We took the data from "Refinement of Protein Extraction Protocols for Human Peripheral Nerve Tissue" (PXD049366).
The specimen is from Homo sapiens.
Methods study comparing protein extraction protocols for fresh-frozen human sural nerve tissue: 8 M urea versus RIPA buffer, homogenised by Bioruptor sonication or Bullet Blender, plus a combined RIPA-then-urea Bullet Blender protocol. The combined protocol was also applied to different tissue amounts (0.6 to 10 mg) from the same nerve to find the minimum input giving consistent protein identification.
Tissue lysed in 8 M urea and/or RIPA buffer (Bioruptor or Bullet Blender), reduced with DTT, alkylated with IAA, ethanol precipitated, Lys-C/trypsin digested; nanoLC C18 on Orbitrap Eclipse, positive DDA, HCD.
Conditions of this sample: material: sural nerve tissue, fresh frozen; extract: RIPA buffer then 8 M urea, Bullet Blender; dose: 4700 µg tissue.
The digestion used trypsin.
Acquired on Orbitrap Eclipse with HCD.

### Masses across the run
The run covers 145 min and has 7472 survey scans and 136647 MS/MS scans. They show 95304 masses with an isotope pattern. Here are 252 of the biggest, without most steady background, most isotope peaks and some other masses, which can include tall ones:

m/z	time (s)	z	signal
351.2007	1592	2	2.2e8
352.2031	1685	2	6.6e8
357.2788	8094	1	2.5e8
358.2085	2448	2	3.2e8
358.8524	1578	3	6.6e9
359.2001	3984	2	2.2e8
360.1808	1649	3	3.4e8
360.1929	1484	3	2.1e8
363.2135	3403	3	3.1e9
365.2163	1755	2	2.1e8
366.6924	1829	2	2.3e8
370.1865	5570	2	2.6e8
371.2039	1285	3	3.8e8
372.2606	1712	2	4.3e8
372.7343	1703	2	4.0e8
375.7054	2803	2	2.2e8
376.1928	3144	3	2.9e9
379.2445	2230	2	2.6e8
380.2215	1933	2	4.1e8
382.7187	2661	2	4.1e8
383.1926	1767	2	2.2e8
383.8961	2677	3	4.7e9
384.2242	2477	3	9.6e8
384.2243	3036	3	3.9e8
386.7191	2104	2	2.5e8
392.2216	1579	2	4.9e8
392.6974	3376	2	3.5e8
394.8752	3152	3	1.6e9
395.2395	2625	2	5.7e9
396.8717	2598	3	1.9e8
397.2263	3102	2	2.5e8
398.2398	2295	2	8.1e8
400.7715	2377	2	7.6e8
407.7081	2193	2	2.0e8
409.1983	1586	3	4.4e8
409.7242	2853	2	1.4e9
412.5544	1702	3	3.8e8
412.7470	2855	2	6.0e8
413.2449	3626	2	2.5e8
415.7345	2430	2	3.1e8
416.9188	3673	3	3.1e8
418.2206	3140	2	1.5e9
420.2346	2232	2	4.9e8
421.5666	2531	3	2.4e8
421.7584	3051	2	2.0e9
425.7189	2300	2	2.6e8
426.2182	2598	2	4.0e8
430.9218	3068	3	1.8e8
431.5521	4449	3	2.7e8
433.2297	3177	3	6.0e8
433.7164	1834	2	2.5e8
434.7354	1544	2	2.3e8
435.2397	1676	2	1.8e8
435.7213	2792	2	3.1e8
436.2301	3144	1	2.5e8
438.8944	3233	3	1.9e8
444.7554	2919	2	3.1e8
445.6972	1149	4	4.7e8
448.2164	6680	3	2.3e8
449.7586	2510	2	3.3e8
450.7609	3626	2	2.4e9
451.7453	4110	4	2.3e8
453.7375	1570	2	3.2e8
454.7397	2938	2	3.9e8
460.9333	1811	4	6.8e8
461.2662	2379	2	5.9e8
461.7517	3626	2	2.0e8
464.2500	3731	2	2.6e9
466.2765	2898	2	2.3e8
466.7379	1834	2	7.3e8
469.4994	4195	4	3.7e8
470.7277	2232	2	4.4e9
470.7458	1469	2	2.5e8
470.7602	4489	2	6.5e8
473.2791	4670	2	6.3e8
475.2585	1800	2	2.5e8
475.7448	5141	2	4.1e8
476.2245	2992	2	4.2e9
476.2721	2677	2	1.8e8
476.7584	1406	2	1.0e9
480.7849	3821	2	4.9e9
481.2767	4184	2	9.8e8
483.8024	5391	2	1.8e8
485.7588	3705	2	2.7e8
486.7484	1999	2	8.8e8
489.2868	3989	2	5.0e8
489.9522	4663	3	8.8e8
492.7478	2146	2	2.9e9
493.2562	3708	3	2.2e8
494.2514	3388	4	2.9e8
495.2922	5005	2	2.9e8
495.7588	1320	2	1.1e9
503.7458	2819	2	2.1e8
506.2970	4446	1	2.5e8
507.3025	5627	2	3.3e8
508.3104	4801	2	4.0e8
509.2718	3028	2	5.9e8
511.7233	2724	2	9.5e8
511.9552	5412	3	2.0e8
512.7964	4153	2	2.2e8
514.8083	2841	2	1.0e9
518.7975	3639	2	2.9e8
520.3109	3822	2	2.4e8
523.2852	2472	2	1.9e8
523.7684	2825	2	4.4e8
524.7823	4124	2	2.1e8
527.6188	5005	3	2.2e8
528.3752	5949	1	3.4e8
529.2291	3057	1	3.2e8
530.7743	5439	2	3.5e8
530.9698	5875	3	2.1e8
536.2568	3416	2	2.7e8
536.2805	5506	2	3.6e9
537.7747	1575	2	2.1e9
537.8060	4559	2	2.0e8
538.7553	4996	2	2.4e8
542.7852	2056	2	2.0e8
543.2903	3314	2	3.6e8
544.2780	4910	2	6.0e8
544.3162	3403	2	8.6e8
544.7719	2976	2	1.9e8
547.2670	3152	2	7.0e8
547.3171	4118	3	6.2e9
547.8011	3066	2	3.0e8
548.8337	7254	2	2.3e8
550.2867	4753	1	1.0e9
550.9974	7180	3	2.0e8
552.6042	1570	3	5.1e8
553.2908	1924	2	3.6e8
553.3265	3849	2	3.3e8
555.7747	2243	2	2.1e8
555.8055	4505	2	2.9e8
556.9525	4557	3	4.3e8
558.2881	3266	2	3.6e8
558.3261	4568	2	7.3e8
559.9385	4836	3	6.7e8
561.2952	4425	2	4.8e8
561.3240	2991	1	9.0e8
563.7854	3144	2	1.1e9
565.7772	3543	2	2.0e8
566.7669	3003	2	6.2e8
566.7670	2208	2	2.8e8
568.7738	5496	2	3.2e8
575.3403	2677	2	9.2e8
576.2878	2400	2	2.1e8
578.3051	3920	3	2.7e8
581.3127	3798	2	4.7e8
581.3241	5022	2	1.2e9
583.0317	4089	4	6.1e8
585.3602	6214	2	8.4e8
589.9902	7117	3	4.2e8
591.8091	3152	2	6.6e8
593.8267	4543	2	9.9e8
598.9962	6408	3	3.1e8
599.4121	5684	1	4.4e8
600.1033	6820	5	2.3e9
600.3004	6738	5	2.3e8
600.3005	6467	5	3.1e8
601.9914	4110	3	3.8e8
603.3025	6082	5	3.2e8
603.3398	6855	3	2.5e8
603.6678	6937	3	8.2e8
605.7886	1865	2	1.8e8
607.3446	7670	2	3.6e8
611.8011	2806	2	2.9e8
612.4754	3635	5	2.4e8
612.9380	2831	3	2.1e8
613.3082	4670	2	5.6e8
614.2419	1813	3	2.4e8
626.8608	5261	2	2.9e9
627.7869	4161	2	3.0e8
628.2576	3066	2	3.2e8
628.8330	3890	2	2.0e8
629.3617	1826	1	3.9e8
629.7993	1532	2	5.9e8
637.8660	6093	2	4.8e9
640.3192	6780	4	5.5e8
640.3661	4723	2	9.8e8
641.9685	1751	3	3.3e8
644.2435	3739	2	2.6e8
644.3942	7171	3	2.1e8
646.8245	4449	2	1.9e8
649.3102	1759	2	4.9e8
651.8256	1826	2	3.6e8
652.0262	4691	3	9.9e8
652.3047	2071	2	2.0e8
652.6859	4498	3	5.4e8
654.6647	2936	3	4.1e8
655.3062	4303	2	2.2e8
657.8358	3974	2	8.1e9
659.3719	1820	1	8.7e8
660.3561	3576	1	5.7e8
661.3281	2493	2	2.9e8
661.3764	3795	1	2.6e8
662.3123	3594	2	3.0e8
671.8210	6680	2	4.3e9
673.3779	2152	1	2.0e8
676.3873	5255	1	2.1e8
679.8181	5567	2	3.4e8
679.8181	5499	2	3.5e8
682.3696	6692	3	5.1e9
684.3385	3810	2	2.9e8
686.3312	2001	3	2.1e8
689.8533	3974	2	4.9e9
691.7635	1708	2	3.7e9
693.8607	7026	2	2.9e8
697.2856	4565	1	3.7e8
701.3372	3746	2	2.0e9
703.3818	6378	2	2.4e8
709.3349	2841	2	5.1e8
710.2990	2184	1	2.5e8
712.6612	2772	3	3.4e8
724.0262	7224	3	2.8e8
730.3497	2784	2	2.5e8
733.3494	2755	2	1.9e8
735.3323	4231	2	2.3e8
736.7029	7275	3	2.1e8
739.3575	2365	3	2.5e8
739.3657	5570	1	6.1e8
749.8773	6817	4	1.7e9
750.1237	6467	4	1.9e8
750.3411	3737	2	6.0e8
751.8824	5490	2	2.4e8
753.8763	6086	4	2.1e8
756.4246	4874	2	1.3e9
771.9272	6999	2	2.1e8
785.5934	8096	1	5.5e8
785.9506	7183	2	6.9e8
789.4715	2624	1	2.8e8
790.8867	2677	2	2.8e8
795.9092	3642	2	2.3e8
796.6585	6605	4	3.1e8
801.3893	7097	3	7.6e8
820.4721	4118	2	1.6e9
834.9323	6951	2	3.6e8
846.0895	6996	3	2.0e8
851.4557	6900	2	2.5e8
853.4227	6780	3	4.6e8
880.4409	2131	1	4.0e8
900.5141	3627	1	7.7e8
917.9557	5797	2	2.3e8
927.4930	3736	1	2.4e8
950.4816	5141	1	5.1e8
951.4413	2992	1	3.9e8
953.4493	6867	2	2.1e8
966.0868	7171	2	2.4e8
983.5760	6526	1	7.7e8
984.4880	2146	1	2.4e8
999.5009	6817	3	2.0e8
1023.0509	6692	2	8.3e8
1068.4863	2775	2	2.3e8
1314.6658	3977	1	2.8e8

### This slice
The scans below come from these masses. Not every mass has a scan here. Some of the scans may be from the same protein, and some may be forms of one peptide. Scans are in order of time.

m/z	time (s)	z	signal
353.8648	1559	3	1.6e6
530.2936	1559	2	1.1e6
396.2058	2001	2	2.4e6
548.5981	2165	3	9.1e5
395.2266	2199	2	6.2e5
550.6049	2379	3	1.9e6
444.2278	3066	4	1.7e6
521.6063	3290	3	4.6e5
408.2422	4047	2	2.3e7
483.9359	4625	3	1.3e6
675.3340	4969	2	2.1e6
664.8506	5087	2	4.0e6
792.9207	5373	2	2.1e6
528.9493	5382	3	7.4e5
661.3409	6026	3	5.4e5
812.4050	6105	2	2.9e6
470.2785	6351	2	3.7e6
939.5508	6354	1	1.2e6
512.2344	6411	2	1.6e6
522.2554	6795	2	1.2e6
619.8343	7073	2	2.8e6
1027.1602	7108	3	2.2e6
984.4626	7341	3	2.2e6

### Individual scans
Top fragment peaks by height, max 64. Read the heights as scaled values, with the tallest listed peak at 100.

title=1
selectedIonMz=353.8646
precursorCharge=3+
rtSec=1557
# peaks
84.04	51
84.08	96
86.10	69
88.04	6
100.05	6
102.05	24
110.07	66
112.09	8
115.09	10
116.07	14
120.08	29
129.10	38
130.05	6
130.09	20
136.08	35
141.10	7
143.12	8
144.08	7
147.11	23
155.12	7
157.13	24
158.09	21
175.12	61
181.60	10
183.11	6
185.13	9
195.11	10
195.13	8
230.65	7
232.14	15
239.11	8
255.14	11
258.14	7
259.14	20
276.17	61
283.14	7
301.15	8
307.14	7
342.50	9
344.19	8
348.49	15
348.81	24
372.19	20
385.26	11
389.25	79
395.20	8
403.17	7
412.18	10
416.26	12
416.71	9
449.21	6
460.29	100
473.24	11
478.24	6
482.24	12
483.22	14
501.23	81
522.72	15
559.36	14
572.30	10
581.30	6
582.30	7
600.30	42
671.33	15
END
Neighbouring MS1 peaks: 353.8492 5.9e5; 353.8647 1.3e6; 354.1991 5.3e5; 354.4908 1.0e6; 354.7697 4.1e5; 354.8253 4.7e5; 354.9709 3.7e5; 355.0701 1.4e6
Possible identities:
- KGDAEVAITR: 0.99
Annotation: y1 = 175.12 | y2 = 276.17 | y3 = 389.25 | y3²⁺ = 195.13 | y4 = 460.29 | y4²⁺ = 230.65 | y5 = 559.36 | b3 = 301.15 | b4 = 372.19 | b5 = 501.23 | b6 = 600.30 | b7 = 671.33 | y1-NH3 = 158.09 | y2-NH3 = 259.14 | b3-H2O = 283.14 | b5-H2O = 483.22 | a4 = 344.19 | a6 = 572.30 | internal-AI-CO = 157.13 | internal-AI = 185.13 | imm. E-H2O = 84.04 | imm. K-NH3 = 84.08 | imm. L/I = 86.10 | imm. D = 88.04 | imm. E = 102.05 | imm. R-NH3 = 112.09

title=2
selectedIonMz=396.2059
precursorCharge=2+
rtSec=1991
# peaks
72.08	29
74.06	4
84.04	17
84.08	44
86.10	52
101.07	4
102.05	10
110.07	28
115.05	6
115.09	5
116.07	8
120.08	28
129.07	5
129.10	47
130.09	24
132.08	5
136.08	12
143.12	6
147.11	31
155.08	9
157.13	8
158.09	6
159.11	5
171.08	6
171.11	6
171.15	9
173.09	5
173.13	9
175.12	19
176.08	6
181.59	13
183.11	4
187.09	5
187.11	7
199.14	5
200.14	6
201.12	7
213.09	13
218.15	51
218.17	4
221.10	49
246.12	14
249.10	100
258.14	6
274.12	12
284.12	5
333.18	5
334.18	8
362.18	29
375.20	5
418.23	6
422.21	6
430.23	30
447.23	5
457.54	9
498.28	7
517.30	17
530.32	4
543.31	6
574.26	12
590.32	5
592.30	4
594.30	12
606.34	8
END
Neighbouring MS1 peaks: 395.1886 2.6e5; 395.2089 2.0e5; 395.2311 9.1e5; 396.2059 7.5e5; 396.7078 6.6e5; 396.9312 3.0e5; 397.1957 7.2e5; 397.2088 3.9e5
Possible identities:
- (-17.03)-QHIPDAK: 0.99
Annotation: y1 = 147.11 | y2 = 218.15 | y3 = 333.18 | y4 = 430.23 | y5 = 543.31 | b2 = 249.10 | b3 = 362.18 | b5 = 574.26 | y1-H2O = 129.10 | y1-NH3 = 130.09 | y2-H2O = 200.14 | y2-NH3 = 201.12 | a1 = 84.04 | a2 = 221.10 | a3 = 334.18 | internal-PD = 213.09 | internal-PDA = 284.12 | imm. K-NH3 = 84.08 | imm. L/I = 86.10 | imm. Q = 101.07 | imm. H = 110.07

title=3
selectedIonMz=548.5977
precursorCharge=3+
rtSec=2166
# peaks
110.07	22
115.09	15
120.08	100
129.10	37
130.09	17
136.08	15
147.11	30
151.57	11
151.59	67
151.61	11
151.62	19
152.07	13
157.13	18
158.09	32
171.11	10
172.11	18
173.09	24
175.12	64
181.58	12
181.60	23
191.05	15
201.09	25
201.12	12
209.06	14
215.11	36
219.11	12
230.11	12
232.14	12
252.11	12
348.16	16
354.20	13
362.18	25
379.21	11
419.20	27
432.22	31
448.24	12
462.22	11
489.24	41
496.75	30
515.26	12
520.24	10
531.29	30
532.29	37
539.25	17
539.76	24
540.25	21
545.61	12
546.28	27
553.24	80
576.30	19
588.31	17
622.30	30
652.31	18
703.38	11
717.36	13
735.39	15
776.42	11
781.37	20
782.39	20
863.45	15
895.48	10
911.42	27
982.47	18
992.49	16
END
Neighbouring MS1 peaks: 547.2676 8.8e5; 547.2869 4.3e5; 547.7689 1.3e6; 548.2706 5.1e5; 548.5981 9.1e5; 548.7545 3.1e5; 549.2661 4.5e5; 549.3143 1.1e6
Possible identities:
- LQHNEIQEVGSSM(+15.99)R: 0.99
Annotation: y1 = 175.12 | y5 = 553.24 | y6 = 652.31 | y7 = 781.37 | b3 = 379.21 | b5 = 622.30 | b6 = 735.39 | b7 = 863.45 | b7²⁺ = 432.22 | b8 = 992.49 | b8²⁺ = 496.75 | b9²⁺ = 546.28 | y1-NH3 = 158.09 | y5-CH4SO = 489.24 | y6-CH4SO = 588.31 | y7-CH4SO = 717.36 | b3-NH3 = 362.18 | b3-NH3²⁺ = 181.60 | imm. H = 110.07

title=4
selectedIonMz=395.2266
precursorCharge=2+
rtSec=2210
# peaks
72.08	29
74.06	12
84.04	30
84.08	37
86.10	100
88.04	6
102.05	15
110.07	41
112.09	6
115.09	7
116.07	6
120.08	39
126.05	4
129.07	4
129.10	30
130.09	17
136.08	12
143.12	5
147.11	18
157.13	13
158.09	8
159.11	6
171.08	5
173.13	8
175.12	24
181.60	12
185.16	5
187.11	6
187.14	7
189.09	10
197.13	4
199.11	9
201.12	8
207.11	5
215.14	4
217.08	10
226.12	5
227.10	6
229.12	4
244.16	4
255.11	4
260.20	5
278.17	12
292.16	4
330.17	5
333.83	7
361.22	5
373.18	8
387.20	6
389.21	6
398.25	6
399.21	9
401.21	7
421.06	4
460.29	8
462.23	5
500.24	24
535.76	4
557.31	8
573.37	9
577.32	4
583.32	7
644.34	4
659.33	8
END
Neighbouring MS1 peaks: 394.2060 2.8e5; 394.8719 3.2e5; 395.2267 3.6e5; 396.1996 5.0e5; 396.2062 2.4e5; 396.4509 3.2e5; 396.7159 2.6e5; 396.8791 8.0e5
Possible identities:
- SEIVSVR: 0.70
- TDLATLR: 0.15
Annotation (top candidate): y1 = 175.12 | y3 = 361.22 | y4 = 460.29 | y5 = 573.37 | b2 = 217.08 | b3 = 330.17 | y1-NH3 = 158.09 | a2 = 189.09 | imm. V = 72.08 | imm. E-H2O = 84.04 | imm. L/I = 86.10 | imm. E = 102.05 | imm. R-NH3 = 112.09

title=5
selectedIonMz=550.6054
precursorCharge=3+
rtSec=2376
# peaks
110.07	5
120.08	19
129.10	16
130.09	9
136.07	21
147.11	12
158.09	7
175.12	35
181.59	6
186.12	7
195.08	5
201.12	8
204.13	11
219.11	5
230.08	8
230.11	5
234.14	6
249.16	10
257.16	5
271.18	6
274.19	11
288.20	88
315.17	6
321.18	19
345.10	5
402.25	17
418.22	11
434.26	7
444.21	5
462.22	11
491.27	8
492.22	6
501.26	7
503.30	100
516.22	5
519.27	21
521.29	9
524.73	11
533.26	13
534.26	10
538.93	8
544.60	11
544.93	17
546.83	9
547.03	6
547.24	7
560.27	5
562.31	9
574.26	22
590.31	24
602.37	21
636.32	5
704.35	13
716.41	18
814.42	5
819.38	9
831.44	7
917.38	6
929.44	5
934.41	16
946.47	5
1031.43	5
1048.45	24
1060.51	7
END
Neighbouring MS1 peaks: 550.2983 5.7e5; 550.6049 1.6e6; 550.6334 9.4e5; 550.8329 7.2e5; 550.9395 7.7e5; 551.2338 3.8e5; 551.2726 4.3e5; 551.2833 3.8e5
Possible identities:
- RFNTANDDNVTQVR: 0.99
Annotation: y1 = 175.12 | y2 = 274.19 | y3 = 402.25 | y4 = 503.30 | y5 = 602.37 | y6 = 716.41 | y7 = 831.44 | y8 = 946.47 | y9 = 1060.51 | b3 = 418.22 | b4 = 519.27 | b5 = 590.31 | b6 = 704.35 | b7 = 819.38 | b8 = 934.41 | b9 = 1048.45 | b9²⁺ = 524.73 | b10²⁺ = 574.26 | y1-NH3 = 158.09 | y2-NH3 = 257.16 | y7-NH3 = 814.42 | y8-NH3 = 929.44 | b4-H2O = 501.26 | b8-NH3 = 917.38 | b9-NH3 = 1031.43 | b9-NH3²⁺ = 516.22 | a4 = 491.27 | a5 = 562.31 | p-H2O³⁺ = 544.60 | p-NH3³⁺ = 544.93 | internal-ND = 230.08 | internal-TQ = 230.11 | internal-NVT = 315.17 | internal-NDD = 345.10 | imm. F = 120.08

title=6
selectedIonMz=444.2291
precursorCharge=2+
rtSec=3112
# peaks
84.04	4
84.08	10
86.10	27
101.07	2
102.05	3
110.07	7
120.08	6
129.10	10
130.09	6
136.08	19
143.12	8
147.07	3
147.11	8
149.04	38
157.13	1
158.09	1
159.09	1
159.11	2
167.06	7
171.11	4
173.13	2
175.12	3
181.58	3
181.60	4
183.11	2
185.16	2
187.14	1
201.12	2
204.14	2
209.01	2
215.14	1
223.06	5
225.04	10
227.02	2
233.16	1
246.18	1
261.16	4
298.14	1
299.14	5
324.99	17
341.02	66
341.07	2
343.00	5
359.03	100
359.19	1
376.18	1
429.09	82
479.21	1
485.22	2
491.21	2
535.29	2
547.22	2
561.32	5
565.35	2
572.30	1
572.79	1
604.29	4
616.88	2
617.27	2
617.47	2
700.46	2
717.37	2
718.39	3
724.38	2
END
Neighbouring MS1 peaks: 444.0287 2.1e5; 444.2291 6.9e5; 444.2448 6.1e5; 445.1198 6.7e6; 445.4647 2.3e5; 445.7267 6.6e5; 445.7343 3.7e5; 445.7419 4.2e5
Possible identities: unknown

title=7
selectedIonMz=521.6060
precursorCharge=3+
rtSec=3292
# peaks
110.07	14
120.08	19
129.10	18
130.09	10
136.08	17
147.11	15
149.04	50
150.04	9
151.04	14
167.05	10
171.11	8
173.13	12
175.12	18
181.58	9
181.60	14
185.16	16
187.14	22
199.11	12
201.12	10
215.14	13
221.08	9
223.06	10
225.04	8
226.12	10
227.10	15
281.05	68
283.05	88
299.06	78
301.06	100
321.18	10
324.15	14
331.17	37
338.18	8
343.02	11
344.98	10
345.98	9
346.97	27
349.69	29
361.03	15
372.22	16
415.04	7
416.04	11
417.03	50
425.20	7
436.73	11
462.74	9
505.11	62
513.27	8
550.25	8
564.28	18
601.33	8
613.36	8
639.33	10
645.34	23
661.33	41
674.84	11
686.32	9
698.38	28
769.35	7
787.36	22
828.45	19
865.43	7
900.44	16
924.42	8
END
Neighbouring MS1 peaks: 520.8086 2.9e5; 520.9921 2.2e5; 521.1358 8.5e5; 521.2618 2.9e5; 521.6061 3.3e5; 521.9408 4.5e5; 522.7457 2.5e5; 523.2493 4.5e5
Possible identities:
- TITPPEPEPTGAPQK: 0.90
Annotation: y1 = 147.11 | y3 = 372.22 | y6 = 601.33 | y7 = 698.38 | y7²⁺ = 349.69 | y9²⁺ = 462.74 | y13²⁺ = 674.84 | b2 = 215.14 | b6 = 639.33 | b8 = 865.43 | y1-H2O = 129.10 | y1-NH3 = 130.09 | a2 = 187.14
Probably mixed in: LGERDDTIPPEYR/3 at m/z 520.93, with b2 = 171.11 | y1 = 175.12 | y2 = 338.18 | y4 = 564.28 | y5 = 661.33 | b7 = 787.36 | b8 = 900.44

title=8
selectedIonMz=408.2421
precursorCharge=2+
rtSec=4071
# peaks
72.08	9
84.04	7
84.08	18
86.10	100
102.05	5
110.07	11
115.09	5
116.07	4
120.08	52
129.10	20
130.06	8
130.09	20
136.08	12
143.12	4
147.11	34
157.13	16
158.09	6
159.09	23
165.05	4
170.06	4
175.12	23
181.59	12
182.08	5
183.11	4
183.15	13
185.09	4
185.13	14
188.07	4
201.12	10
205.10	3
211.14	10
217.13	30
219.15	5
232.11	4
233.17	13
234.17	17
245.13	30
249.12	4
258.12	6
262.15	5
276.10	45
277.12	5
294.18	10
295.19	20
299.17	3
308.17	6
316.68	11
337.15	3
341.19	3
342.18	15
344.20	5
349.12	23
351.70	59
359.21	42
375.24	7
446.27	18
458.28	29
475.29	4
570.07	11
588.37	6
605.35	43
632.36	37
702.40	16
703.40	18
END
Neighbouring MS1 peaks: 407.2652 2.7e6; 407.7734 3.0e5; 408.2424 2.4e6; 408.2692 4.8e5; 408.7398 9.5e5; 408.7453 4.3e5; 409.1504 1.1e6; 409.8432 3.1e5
Possible identities:
- LPFVPSR: 0.99
Annotation: y1 = 175.12 | y2 = 262.15 | y3 = 359.21 | y4 = 458.28 | y5 = 605.35 | y6 = 702.40 | y6²⁺ = 351.70 | b2 = 211.14 | y1-NH3 = 158.09 | y2-NH3 = 245.13 | y3-H2O = 341.19 | y3-NH3 = 342.18 | a2 = 183.15 | internal-PS = 185.09 | internal-PFV = 344.20 | imm. V = 72.08 | imm. L/I = 86.10 | imm. F = 120.08

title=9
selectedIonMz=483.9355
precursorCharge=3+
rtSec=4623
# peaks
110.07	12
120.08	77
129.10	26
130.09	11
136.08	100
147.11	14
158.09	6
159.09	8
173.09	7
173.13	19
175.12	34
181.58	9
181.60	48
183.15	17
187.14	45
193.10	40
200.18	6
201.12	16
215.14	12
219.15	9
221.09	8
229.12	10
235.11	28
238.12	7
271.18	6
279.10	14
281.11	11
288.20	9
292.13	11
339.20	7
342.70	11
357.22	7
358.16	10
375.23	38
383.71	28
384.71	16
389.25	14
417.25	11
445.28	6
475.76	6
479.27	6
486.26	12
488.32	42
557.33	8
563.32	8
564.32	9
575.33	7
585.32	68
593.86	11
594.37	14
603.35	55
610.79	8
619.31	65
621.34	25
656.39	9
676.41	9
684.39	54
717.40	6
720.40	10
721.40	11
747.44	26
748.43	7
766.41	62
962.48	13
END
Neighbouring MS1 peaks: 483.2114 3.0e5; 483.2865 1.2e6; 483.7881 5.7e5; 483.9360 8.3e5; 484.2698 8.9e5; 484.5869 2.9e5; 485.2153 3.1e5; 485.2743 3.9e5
Possible identities:
- KVEEVVYDLSIR: 0.99
Annotation: y1 = 175.12 | y2 = 288.20 | y3 = 375.23 | y4 = 488.32 | y5 = 603.35 | y6 = 766.41 | y6²⁺ = 383.71 | b3 = 357.22 | b4 = 486.26 | b5 = 585.32 | b6 = 684.39 | b6²⁺ = 342.70 | b8 = 962.48 | y1-NH3 = 158.09 | y2-NH3 = 271.18 | b3-H2O = 339.20 | a2 = 200.18 | a5 = 557.33 | a6 = 656.39 | internal-LS-CO = 173.13 | internal-LS = 201.12 | internal-VE = 229.12 | internal-YD = 279.10 | internal-VEE = 358.16 | imm. Y = 136.08

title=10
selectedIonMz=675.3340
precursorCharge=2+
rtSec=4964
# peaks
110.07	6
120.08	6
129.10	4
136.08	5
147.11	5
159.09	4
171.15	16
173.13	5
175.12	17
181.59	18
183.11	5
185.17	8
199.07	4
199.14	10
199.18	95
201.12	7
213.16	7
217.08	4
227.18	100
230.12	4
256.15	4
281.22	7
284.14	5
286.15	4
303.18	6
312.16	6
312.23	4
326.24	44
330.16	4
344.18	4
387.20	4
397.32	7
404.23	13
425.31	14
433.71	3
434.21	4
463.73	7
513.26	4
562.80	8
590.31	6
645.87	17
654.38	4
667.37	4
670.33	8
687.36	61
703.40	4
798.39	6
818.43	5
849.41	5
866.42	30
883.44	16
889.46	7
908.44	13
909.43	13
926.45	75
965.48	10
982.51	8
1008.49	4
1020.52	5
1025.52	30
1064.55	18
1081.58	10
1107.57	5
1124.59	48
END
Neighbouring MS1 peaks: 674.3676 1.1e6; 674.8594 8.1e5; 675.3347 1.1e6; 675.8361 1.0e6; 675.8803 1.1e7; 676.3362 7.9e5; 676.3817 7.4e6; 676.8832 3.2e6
Possible identities:
- LSEMADLENLSK: 0.90
Annotation: y1 = 147.11 | y5 = 590.31 | y6 = 703.40 | y7 = 818.43 | y8 = 889.46 | y9 = 1020.52 | b2 = 201.12 | b3 = 330.16 | y1-H2O = 129.10 | b2-H2O = 183.11 | b3-H2O = 312.16 | a2 = 173.13

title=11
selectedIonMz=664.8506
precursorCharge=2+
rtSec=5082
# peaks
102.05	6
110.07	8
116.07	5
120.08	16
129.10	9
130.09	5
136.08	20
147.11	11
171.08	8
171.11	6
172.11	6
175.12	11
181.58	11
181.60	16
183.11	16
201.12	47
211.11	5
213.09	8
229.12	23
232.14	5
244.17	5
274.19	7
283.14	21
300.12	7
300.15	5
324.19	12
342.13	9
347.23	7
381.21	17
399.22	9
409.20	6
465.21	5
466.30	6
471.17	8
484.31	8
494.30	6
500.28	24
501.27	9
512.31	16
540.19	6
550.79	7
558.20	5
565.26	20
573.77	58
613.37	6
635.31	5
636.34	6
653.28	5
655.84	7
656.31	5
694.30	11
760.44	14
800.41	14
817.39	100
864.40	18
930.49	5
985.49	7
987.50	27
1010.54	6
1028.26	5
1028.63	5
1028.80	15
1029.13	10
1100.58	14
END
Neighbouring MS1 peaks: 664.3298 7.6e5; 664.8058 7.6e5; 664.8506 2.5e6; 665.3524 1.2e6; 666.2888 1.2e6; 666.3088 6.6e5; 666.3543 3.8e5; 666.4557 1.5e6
Possible identities:
- EVLGLPDEESIK: 0.99
Annotation: y1 = 147.11 | y3 = 347.23 | y7 = 817.39 | y7²⁺ = 409.20 | y8 = 930.49 | y9 = 987.50 | y10 = 1100.58 | y10²⁺ = 550.79 | b2 = 229.12 | b4 = 399.22 | b5 = 512.31 | y1-H2O = 129.10 | y1-NH3 = 130.09 | b2-H2O = 211.11 | b3-H2O = 324.19 | b4-H2O = 381.21 | b5-H2O = 494.30 | a1 = 102.05 | a2 = 201.12 | a5 = 484.31 | p-H2O²⁺ = 655.84 | internal-LG = 171.11 | internal-PD = 213.09 | internal-PDE = 342.13 | internal-PDEE = 471.17 | internal-PDEES = 558.20

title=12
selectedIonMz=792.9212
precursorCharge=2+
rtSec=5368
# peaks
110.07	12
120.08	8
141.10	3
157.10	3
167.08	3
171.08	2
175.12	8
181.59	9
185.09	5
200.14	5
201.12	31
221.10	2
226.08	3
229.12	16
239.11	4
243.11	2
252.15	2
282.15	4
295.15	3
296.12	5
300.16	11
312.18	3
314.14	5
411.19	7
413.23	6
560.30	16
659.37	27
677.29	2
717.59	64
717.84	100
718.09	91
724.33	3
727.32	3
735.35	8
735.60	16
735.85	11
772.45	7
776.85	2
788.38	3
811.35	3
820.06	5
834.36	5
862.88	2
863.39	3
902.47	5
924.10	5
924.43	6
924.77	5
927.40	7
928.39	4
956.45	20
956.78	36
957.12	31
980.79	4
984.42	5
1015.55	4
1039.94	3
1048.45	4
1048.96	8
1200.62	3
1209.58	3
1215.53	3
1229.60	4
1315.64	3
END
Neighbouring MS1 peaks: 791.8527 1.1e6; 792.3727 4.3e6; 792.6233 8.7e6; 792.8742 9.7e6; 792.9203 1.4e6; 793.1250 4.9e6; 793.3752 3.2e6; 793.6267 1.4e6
Possible identities:
- NIQDVLAQNLSGGQK: 0.60
Annotation: y9 = 902.47 | y10 = 1015.55 | a2 = 200.14
Probably mixed in: DLAPPSEPSESFQEHTVDGENQIVFTHR/4 at m/z 792.37, with y1 = 175.12 | b2 = 229.12 | b3 = 300.16 | y2 = 312.18 | y3 = 413.23 | y4 = 560.30 | y5 = 659.37 | y6 = 772.45 | y10 = 1200.62 | y11 = 1315.64

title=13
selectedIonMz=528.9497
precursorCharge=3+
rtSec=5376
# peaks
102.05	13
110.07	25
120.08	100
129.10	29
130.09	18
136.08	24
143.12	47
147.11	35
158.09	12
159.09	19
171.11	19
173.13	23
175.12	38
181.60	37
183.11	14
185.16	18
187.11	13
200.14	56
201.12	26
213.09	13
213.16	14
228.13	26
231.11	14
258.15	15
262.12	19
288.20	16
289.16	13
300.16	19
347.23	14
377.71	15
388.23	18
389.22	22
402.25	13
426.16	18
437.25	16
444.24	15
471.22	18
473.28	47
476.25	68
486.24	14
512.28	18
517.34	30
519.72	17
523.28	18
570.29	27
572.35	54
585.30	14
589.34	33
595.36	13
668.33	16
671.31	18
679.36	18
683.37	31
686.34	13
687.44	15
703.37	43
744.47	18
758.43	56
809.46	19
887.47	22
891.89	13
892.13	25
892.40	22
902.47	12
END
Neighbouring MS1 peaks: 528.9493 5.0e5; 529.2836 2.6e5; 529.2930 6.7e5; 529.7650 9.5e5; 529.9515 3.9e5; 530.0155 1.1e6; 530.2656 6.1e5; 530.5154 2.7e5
Possible identities:
- NIQDVLAQNLSGGQK: 0.99
Annotation: y1 = 147.11 | y4 = 389.22 | y5 = 476.25 | y7 = 703.37 | y9 = 902.47 | y13²⁺ = 679.36 | b2 = 228.13 | b4 = 471.22 | b5 = 570.29 | b6 = 683.37 | y1-H2O = 129.10 | y1-NH3 = 130.09 | y2-NH3 = 258.15 | y7-NH3 = 686.34 | a2 = 200.14 | p-NH3³⁺ = 523.28

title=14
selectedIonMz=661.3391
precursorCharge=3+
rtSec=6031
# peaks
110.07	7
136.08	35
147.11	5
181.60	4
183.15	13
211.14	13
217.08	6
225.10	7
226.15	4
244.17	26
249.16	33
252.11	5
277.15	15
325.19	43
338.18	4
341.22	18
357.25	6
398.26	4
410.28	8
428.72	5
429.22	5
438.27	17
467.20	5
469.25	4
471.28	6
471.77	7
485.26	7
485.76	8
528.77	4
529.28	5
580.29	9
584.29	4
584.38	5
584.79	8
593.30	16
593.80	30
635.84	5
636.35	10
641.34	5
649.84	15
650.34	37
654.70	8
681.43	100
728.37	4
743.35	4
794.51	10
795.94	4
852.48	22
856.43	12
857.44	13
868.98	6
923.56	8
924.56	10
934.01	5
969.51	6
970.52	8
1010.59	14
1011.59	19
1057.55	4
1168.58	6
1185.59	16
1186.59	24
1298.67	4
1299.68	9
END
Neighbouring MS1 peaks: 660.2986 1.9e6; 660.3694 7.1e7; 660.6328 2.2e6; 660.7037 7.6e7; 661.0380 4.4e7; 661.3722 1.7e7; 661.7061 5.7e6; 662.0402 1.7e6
Possible identities: none found

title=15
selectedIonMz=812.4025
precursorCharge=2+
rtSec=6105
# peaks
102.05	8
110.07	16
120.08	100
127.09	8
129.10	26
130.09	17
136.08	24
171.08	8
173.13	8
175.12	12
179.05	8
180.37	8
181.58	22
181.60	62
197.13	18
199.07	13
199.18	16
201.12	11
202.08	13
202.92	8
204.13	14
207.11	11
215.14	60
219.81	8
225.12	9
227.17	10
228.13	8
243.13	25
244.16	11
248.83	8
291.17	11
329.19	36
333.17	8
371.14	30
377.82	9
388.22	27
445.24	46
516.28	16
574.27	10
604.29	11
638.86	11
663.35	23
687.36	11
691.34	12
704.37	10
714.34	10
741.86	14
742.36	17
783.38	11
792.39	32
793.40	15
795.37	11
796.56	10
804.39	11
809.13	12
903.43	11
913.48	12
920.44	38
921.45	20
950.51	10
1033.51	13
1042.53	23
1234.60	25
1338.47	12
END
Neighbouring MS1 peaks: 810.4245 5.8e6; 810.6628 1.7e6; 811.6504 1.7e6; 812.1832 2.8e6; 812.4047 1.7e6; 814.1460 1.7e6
Possible identities:
- ELFSNLQEFAGPSGK: 0.99
Annotation: y2 = 204.13 | y3 = 291.17 | y4 = 388.22 | y5 = 445.24 | y6 = 516.28 | y7 = 663.35 | y8 = 792.39 | y9 = 920.44 | y12 = 1234.60 | y13²⁺ = 691.34 | b2 = 243.13 | b6 = 704.37 | y1-H2O = 129.10 | y1-NH3 = 130.09 | y9-NH3 = 903.43 | b2-H2O = 225.12 | a1 = 102.05 | a2 = 215.14 | internal-SN = 202.08 | internal-NL = 228.13 | imm. F = 120.08

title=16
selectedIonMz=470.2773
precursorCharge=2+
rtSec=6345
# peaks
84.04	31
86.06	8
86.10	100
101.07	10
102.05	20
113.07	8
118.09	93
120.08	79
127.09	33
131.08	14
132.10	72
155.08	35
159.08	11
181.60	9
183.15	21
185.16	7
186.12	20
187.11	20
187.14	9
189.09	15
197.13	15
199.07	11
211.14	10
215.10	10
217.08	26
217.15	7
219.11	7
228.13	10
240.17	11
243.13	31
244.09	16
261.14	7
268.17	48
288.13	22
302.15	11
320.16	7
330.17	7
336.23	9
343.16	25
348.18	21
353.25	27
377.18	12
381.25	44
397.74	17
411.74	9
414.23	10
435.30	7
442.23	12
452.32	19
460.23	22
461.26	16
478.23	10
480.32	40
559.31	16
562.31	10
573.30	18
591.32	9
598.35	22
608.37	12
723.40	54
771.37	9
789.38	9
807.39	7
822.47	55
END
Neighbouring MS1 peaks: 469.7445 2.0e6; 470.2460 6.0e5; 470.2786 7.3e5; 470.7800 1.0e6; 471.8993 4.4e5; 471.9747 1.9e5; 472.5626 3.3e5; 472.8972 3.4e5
Possible identities:
- GPLLVQDVV: 0.99
Annotation: y1 = 118.09 | y2 = 217.15 | y4 = 460.23 | y5 = 559.31 | b2 = 155.08 | b3 = 268.17 | b4 = 381.25 | b5 = 480.32 | b6 = 608.37 | b7 = 723.40 | b8 = 822.47 | y4-H2O = 442.23 | a2 = 127.09 | a3 = 240.17 | a4 = 353.25 | a5 = 452.32 | internal-PL-CO = 183.15 | internal-DV-CO = 187.11 | internal-PL = 211.14 | internal-DV = 215.10 | internal-VQ = 228.13 | internal-QD = 244.09 | internal-VQD = 343.16 | imm. Q-NH3 = 84.04 | imm. L/I = 86.10 | imm. Q = 101.07

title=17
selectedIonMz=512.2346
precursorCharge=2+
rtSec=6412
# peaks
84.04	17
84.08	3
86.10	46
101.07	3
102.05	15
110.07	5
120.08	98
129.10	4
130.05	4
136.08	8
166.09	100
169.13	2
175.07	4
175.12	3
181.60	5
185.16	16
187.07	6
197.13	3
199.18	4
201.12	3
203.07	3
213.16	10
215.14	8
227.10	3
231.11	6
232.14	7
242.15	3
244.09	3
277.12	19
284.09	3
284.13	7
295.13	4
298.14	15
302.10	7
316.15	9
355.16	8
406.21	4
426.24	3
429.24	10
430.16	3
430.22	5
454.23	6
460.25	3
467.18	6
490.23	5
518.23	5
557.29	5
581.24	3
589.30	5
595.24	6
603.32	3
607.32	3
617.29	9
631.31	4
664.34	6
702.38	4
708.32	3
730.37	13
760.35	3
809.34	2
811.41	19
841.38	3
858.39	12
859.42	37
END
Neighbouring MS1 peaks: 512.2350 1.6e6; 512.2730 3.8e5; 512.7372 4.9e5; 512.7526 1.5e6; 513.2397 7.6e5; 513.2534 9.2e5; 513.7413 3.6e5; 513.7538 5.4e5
Possible identities:
- DSLLQDGEF: 0.99
Annotation: y1 = 166.09 | y2 = 295.13 | y4 = 467.18 | y5 = 595.24 | y6 = 708.32 | b2 = 203.07 | b3 = 316.15 | b4 = 429.24 | b5 = 557.29 | b8 = 858.39 | y2-H2O = 277.12 | b3-H2O = 298.14 | a2 = 175.07 | internal-GE = 187.07 | internal-SL = 201.12 | internal-LQ = 242.15 | internal-QD = 244.09 | internal-DGE-H2O = 284.09 | internal-DGE = 302.10 | internal-QDGE = 430.16 | imm. E-H2O = 84.04 | imm. L/I = 86.10 | imm. Q = 101.07 | imm. E = 102.05 | imm. F = 120.08

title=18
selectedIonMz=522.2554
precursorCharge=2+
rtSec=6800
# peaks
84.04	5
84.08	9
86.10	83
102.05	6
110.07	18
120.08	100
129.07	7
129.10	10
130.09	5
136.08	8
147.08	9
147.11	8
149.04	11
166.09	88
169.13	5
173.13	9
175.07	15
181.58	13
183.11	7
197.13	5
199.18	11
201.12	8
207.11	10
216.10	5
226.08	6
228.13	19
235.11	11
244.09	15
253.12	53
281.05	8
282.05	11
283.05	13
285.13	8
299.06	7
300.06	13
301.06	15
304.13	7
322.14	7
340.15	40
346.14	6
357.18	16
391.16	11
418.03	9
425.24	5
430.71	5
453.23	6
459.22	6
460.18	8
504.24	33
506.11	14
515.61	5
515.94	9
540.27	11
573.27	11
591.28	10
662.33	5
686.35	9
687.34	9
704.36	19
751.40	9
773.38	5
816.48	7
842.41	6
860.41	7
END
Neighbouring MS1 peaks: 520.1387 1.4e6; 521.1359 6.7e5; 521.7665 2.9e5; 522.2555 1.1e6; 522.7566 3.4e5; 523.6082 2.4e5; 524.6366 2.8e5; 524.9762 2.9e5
Possible identities:
- INEFSISSF: 0.99
Annotation: y1 = 166.09 | y2 = 253.12 | y3 = 340.15 | y4 = 453.23 | y5 = 540.27 | y6 = 687.34 | b2 = 228.13 | b3 = 357.18 | b4 = 504.24 | b5 = 591.28 | b6 = 704.36 | y2-H2O = 235.11 | y3-H2O = 322.14 | b5-H2O = 573.27 | b6-H2O = 686.35 | b7-H2O = 773.38 | b8-H2O = 860.41 | internal-SS-CO = 147.08 | internal-SI-CO = 173.13 | internal-SS = 175.07 | internal-SI-H2O = 183.11 | internal-SI = 201.12 | internal-NE-CO = 216.10 | internal-NE-H2O = 226.08 | internal-NE = 244.09 | internal-NEF = 391.16 | imm. E-H2O = 84.04 | imm. L/I = 86.10 | imm. E = 102.05 | imm. F = 120.08

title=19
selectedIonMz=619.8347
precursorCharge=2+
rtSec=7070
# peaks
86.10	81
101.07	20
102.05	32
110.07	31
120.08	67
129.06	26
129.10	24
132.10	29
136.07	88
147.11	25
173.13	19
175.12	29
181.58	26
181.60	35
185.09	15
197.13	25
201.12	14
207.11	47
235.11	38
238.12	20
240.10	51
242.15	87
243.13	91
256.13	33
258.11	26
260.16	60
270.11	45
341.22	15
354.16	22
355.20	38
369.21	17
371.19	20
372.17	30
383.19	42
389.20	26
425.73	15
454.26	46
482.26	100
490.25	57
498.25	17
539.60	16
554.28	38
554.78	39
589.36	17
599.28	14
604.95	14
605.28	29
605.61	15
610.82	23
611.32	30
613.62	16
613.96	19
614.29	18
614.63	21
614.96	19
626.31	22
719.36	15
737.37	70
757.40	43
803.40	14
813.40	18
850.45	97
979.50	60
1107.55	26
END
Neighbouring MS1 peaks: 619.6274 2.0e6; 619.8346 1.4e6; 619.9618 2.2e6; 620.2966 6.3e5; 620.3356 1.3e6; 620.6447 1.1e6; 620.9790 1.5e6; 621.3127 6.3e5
Possible identities:
- VPDGLPSALEQL: 0.99
Annotation: y1 = 132.10 | y2 = 260.16 | y3 = 389.20 | y7 = 757.40 | b2 = 197.13 | b5 = 482.26 | b8 = 737.37 | b9 = 850.45 | b10 = 979.50 | b11 = 1107.55 | y2-H2O = 242.15 | y2-NH3 = 243.13 | y3-H2O = 371.19 | y3-NH3 = 372.17 | b8-H2O = 719.36 | a5 = 454.26 | p-H2O²⁺ = 610.82 | p-NH3²⁺ = 611.32 | internal-PSA-H2O = 238.12 | internal-PSA = 256.13 | internal-PDG = 270.11 | internal-GLPS = 355.20 | internal-LPSA = 369.21 | internal-PDGL = 383.19 | internal-PSALE = 498.25 | internal-PSALEQ = 626.31 | imm. L/I = 86.10 | imm. Q = 101.07 | imm. E = 102.05

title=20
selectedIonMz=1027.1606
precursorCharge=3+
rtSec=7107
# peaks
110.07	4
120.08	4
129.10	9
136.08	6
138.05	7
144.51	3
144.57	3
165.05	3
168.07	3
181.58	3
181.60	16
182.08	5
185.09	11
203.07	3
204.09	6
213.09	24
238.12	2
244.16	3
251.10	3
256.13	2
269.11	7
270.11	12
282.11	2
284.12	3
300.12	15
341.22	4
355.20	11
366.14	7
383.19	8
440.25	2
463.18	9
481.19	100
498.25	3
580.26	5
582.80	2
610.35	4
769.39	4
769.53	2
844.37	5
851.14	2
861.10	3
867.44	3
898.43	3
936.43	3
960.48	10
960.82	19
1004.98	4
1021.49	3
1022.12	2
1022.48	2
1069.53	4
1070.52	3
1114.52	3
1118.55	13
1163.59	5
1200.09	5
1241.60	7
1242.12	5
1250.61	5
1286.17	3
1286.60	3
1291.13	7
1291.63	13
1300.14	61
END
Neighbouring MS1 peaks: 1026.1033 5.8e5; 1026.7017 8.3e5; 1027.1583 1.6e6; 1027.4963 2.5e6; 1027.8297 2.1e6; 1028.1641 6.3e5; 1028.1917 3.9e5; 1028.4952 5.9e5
Possible identities:
- KVPDGLPSALEQLYMEHNNVYTVPDSY: 0.90
Annotation: y1 = 182.08 | y2 = 269.11 | y4 = 481.19 | y5 = 580.26 | y7 = 844.37 | b4 = 440.25 | b6 = 610.35 | b20²⁺ = 1118.55 | b21²⁺ = 1200.09 | b22²⁺ = 1250.61 | b23²⁺ = 1300.14 | y2-H2O = 251.10 | y4-H2O = 463.18 | b22-H2O²⁺ = 1241.60 | b23-H2O²⁺ = 1291.13 | b23-NH3²⁺ = 1291.63 | p-NH3³⁺ = 1021.49 | internal-PS = 185.09 | internal-DS = 203.07 | internal-PD = 213.09 | internal-PSA-H2O = 238.12 | internal-PSA = 256.13 | internal-PDG = 270.11 | internal-PDS-H2O = 282.11 | internal-PDS = 300.12 | internal-GLPS = 355.20 | internal-PDGL = 383.19 | internal-PSALE = 498.25 | imm. H = 110.07 | imm. Y = 136.08

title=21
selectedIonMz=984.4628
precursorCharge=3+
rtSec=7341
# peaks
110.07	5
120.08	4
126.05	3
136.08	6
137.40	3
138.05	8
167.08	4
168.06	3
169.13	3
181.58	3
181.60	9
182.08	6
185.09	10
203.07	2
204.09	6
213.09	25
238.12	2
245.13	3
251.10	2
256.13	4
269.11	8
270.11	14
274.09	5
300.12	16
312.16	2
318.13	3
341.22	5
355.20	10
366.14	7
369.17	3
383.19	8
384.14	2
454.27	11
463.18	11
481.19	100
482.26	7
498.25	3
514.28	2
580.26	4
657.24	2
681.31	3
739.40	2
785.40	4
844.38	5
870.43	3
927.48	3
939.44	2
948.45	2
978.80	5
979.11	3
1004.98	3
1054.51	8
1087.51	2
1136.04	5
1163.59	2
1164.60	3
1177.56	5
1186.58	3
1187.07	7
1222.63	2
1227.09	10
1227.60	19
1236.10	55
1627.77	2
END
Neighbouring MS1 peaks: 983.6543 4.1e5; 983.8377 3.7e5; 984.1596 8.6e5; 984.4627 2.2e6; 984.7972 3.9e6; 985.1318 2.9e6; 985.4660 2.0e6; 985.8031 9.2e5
Against scan 20, the neutral mass is about 128.09 Da lighter. The peaks in common include scan 20's y1, y2, y4, y5 and y7. Moved by the same mass, divided by the ion's charge: scan 20's b4 to 312.16 (b3 here), b6 to 482.26 (b5 here), b20²⁺ to 1054.51 (b19²⁺ here), b21²⁺ to 1136.04 (b20²⁺ here), b22²⁺ to 1186.58 (b21²⁺ here).
Possible identities:
- VPDGLPSALEQLYMEHNNVYTVPDSY: 0.90
Annotation: y1 = 182.08 | y2 = 269.11 | y3 = 384.14 | y4 = 481.19 | y5 = 580.26 | y6 = 681.31 | y7 = 844.38 | b3 = 312.16 | b4 = 369.17 | b5 = 482.26 | b18²⁺ = 1004.98 | b19²⁺ = 1054.51 | b20²⁺ = 1136.04 | b21²⁺ = 1186.58 | b22²⁺ = 1236.10 | y2-H2O = 251.10 | y4-H2O = 463.18 | b17-NH3²⁺ = 939.44 | b21-H2O²⁺ = 1177.56 | b22-H2O²⁺ = 1227.09 | b22-NH3²⁺ = 1227.60 | a2 = 169.13 | a5 = 454.27 | p-NH3³⁺ = 978.80 | internal-PS-H2O = 167.08 | internal-PS = 185.09 | internal-DS = 203.07 | internal-PD = 213.09 | internal-PSA-H2O = 238.12 | internal-PSA = 256.13 | internal-PDG = 270.11 | internal-PDS = 300.12 | internal-GLPS = 355.20 | internal-PDGL = 383.19 | internal-PSALE = 498.25 | imm. H = 110.07 | imm. Y = 136.08 | b21²⁺ 13C = 1187.07

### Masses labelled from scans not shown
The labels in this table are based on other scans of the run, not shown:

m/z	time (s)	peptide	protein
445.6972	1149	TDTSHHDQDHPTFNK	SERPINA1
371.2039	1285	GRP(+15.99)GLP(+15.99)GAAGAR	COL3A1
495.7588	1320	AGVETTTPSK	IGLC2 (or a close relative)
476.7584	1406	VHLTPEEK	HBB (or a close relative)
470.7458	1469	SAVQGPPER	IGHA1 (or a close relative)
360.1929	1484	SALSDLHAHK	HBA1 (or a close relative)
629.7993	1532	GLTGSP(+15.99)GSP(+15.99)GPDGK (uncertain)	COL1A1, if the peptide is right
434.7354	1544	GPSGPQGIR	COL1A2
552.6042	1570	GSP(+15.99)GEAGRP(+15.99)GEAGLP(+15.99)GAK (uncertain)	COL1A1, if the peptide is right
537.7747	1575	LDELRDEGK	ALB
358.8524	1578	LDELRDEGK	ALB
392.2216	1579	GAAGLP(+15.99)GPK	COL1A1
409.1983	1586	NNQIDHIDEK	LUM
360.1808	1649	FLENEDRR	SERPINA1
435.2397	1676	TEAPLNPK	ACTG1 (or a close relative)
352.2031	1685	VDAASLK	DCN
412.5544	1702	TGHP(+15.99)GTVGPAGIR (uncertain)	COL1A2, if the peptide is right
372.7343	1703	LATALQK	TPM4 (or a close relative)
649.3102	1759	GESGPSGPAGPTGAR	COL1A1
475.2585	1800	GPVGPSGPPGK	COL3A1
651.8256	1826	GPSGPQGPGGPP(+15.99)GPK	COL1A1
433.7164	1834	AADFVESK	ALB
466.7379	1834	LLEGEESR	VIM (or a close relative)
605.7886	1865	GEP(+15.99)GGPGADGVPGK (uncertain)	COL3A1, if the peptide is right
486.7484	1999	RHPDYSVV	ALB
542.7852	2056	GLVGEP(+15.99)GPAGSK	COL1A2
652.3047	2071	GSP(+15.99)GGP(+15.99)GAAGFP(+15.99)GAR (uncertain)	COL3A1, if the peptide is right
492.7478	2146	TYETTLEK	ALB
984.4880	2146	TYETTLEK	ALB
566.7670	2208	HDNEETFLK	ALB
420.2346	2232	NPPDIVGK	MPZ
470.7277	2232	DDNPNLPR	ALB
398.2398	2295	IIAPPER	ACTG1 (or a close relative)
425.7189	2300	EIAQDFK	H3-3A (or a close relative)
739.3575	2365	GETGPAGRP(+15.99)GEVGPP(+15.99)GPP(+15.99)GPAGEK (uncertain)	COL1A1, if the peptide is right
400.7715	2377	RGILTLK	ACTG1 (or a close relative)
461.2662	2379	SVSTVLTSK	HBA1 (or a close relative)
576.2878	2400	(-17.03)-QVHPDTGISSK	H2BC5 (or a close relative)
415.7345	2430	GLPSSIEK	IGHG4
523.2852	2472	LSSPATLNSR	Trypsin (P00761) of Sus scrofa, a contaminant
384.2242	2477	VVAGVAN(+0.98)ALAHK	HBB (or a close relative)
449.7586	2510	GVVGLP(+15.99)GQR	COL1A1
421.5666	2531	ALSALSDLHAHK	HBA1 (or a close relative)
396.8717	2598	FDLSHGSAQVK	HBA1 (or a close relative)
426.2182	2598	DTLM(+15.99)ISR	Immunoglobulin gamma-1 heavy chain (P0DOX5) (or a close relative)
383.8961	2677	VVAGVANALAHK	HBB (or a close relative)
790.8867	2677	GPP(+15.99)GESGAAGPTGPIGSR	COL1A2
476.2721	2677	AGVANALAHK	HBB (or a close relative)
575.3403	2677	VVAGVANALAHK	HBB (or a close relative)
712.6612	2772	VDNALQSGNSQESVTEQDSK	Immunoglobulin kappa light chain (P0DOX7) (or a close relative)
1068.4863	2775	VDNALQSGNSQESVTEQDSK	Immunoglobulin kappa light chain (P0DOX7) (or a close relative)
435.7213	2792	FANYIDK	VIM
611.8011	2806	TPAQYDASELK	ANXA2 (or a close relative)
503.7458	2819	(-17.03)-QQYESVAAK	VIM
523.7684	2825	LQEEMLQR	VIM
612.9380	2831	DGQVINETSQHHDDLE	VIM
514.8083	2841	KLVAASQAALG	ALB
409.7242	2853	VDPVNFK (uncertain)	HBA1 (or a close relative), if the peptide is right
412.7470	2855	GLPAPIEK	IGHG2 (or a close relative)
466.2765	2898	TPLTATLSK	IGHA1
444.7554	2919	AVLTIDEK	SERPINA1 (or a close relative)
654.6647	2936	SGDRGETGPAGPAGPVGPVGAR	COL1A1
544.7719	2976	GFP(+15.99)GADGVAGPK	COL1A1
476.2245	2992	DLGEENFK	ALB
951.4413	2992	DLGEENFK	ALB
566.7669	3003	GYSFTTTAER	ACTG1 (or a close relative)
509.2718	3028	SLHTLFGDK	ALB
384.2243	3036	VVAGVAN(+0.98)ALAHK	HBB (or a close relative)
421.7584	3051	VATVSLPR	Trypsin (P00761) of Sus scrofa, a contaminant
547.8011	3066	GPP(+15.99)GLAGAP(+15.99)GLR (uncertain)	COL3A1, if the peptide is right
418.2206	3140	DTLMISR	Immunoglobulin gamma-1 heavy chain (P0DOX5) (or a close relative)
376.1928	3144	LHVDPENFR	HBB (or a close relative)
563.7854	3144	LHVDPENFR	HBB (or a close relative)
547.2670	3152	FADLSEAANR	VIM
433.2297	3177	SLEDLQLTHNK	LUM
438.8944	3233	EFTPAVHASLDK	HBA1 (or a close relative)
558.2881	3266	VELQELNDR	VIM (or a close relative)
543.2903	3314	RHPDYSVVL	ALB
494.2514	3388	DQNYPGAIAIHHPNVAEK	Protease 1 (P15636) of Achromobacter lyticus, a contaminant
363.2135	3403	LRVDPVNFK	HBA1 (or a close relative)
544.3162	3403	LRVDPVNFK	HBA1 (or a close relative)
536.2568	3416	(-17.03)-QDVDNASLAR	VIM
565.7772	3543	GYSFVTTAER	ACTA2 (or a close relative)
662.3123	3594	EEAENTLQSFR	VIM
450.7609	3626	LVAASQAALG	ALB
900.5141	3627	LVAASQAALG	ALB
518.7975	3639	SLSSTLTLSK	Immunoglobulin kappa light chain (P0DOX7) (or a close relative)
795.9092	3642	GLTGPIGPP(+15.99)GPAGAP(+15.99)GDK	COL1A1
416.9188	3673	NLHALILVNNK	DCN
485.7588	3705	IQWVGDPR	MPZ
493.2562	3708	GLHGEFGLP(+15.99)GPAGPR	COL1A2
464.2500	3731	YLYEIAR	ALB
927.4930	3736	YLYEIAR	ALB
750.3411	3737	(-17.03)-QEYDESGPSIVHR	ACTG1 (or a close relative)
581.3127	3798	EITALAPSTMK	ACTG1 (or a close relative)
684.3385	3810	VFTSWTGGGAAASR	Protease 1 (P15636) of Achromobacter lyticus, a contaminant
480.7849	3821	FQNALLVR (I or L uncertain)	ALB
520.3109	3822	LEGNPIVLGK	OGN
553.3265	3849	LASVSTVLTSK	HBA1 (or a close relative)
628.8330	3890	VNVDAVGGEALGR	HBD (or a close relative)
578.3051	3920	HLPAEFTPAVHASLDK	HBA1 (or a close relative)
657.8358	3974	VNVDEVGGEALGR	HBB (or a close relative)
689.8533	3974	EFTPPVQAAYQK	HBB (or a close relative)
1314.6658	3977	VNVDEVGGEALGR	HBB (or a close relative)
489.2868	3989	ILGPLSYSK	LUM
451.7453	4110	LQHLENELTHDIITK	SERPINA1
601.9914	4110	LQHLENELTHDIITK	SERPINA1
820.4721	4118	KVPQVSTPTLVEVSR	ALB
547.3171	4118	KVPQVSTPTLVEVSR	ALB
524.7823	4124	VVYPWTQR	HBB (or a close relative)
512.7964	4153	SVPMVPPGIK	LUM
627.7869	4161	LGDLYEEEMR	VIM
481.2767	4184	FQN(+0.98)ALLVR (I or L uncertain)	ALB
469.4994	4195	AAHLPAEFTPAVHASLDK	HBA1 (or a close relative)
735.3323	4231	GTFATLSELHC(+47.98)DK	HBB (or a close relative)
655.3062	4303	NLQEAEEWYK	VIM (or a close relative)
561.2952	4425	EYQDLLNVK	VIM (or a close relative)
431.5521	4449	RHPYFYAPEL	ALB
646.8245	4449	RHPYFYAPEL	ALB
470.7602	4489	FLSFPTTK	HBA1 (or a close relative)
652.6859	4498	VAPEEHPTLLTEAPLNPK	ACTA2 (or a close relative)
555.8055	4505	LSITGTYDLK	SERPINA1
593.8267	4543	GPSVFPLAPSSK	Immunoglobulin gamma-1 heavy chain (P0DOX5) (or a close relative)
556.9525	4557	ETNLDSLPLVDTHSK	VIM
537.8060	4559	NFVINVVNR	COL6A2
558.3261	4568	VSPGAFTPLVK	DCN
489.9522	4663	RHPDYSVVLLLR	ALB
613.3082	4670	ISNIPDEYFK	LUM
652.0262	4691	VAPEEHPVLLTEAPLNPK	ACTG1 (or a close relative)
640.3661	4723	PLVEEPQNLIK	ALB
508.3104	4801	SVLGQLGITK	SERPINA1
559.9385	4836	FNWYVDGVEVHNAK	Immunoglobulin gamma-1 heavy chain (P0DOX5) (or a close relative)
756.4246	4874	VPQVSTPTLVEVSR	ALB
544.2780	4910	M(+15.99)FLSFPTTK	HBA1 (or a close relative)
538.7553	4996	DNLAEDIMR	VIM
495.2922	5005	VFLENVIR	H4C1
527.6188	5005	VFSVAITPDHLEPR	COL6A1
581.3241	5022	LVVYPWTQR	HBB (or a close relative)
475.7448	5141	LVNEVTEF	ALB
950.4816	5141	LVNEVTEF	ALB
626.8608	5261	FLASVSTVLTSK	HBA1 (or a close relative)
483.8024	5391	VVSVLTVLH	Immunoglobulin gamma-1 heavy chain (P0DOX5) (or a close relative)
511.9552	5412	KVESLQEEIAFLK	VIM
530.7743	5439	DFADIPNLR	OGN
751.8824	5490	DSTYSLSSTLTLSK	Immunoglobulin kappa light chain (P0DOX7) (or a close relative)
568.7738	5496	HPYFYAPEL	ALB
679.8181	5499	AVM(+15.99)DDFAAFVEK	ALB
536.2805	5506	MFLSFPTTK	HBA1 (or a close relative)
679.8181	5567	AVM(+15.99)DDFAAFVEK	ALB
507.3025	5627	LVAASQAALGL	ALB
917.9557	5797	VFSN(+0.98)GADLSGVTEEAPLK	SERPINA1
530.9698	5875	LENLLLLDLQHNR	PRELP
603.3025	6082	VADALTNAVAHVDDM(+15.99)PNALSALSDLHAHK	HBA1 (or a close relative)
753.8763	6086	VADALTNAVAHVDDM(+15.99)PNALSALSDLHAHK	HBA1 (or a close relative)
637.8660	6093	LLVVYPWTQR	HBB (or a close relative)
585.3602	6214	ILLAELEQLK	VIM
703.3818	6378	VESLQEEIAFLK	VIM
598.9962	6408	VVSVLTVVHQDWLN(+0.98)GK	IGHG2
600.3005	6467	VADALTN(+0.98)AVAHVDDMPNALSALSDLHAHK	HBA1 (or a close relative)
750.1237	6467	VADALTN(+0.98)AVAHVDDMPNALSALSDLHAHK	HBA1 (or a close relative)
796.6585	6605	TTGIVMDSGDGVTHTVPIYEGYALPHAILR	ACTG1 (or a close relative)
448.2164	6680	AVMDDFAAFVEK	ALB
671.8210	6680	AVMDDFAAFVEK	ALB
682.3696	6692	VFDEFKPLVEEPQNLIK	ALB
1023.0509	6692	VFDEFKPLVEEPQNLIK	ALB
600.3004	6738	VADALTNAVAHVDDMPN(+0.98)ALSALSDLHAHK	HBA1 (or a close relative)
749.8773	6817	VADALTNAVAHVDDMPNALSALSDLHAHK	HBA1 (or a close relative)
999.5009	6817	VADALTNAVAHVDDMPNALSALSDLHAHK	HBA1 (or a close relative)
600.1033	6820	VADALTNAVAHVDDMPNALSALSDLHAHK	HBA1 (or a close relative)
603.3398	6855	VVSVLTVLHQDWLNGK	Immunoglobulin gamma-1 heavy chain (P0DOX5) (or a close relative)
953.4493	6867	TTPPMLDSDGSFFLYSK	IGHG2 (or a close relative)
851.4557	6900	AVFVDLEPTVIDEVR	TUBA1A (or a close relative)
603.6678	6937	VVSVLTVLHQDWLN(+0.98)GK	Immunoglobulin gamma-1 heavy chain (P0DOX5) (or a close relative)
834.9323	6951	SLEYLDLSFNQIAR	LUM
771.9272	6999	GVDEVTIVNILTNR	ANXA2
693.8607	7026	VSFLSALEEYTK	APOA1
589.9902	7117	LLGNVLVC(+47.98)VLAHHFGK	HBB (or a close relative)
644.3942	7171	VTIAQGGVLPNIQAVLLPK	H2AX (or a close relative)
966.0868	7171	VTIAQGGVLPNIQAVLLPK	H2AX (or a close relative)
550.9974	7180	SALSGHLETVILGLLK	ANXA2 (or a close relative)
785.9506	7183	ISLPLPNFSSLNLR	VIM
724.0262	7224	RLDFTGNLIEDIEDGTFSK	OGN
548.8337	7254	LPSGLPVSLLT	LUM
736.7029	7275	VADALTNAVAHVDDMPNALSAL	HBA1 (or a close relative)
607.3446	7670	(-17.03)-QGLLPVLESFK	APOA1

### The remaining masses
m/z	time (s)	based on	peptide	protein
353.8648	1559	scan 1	KGDAEVAITR	ABCA8
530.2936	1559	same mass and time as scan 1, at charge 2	KGDAEVAITR	ABCA8
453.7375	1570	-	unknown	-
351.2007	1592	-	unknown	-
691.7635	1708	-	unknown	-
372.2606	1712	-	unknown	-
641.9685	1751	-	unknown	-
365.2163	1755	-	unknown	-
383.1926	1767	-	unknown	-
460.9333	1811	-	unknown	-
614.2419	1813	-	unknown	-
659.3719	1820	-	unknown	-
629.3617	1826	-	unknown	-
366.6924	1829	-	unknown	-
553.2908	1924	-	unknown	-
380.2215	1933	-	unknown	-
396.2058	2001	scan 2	(-17.03)-QHIPDAK	ABCA8 (or a close relative)
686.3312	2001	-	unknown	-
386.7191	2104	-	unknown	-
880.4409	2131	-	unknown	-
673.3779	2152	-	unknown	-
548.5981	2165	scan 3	LQHNEIQEVGSSM(+15.99)R	FMOD
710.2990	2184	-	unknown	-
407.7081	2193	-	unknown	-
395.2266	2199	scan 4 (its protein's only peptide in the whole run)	SEIVSVR (uncertain)	TBC1D24, if the peptide is right (rests on one peptide)
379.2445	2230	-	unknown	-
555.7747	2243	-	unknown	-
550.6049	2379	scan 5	RFNTANDDNVTQVR	CAT
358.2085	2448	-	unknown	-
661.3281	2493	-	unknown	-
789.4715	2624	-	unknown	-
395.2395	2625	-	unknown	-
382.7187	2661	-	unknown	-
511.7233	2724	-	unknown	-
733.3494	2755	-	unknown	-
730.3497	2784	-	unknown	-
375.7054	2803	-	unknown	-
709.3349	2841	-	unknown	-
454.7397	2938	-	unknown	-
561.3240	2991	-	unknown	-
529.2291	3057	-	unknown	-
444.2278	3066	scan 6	unknown	-
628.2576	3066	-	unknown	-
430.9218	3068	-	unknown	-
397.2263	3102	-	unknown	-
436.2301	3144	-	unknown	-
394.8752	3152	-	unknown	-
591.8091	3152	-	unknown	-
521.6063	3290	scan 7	TITPPEPEPTGAPQK	BCAS1
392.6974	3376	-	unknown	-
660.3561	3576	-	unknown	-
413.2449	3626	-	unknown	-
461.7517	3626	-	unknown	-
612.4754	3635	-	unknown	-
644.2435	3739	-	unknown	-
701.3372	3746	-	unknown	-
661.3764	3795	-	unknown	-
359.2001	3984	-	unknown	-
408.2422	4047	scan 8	LPFVPSR	FMOD
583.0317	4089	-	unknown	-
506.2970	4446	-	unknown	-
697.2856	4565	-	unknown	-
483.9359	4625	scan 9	KVEEVVYDLSIR	TSN
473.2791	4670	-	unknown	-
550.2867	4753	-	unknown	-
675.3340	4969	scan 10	LSEMADLENLSK	ABCA8
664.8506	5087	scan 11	EVLGLPDEESIK	ABCA8
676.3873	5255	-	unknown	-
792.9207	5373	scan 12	NIQDVLAQNLSGGQK (uncertain)	ABCA8, if the peptide is right
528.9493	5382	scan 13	NIQDVLAQNLSGGQK	ABCA8
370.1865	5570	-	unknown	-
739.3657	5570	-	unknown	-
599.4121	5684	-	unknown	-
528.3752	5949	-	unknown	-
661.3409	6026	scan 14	unknown	-
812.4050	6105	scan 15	ELFSNLQEFAGPSGK	TMT1A
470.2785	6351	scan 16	GPLLVQDVV	CAT
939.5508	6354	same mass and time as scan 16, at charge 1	GPLLVQDVV	CAT
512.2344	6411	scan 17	DSLLQDGEF	PFN1
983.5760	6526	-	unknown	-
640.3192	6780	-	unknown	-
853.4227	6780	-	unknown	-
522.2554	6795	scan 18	INEFSISSF	FMOD
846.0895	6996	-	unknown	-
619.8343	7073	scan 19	VPDGLPSALEQL	FMOD
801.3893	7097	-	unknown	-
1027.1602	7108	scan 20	KVPDGLPSALEQLYMEHNNVYTVPDSY	FMOD
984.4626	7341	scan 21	VPDGLPSALEQLYMEHNNVYTVPDSY	FMOD
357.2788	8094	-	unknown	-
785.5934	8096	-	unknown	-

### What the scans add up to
- Scans 1, 2, 10, 11 and 13: 5 peptides of ABC-type organic anion transporter ABCA8 (ABCA8, O94911). These scans cover residues 103-114, 547-558, 608-622, 731-737 and 1391-1400 of its 1621 residues. 1 of the peptides could also come from a close relative. Scan 12 may belong here too.
- Scans 3, 8, 18, 19, 20 and 21: 6 peptides of Fibromodulin (FMOD, Q06828). These scans cover residues 100-106, 207-220, 237-263 and 325-333 of its 376 residues.
- Scans 5 and 16: 2 peptides of Catalase (CAT, P04040). These scans cover residues 48-56 and 431-444 of its 527 residues.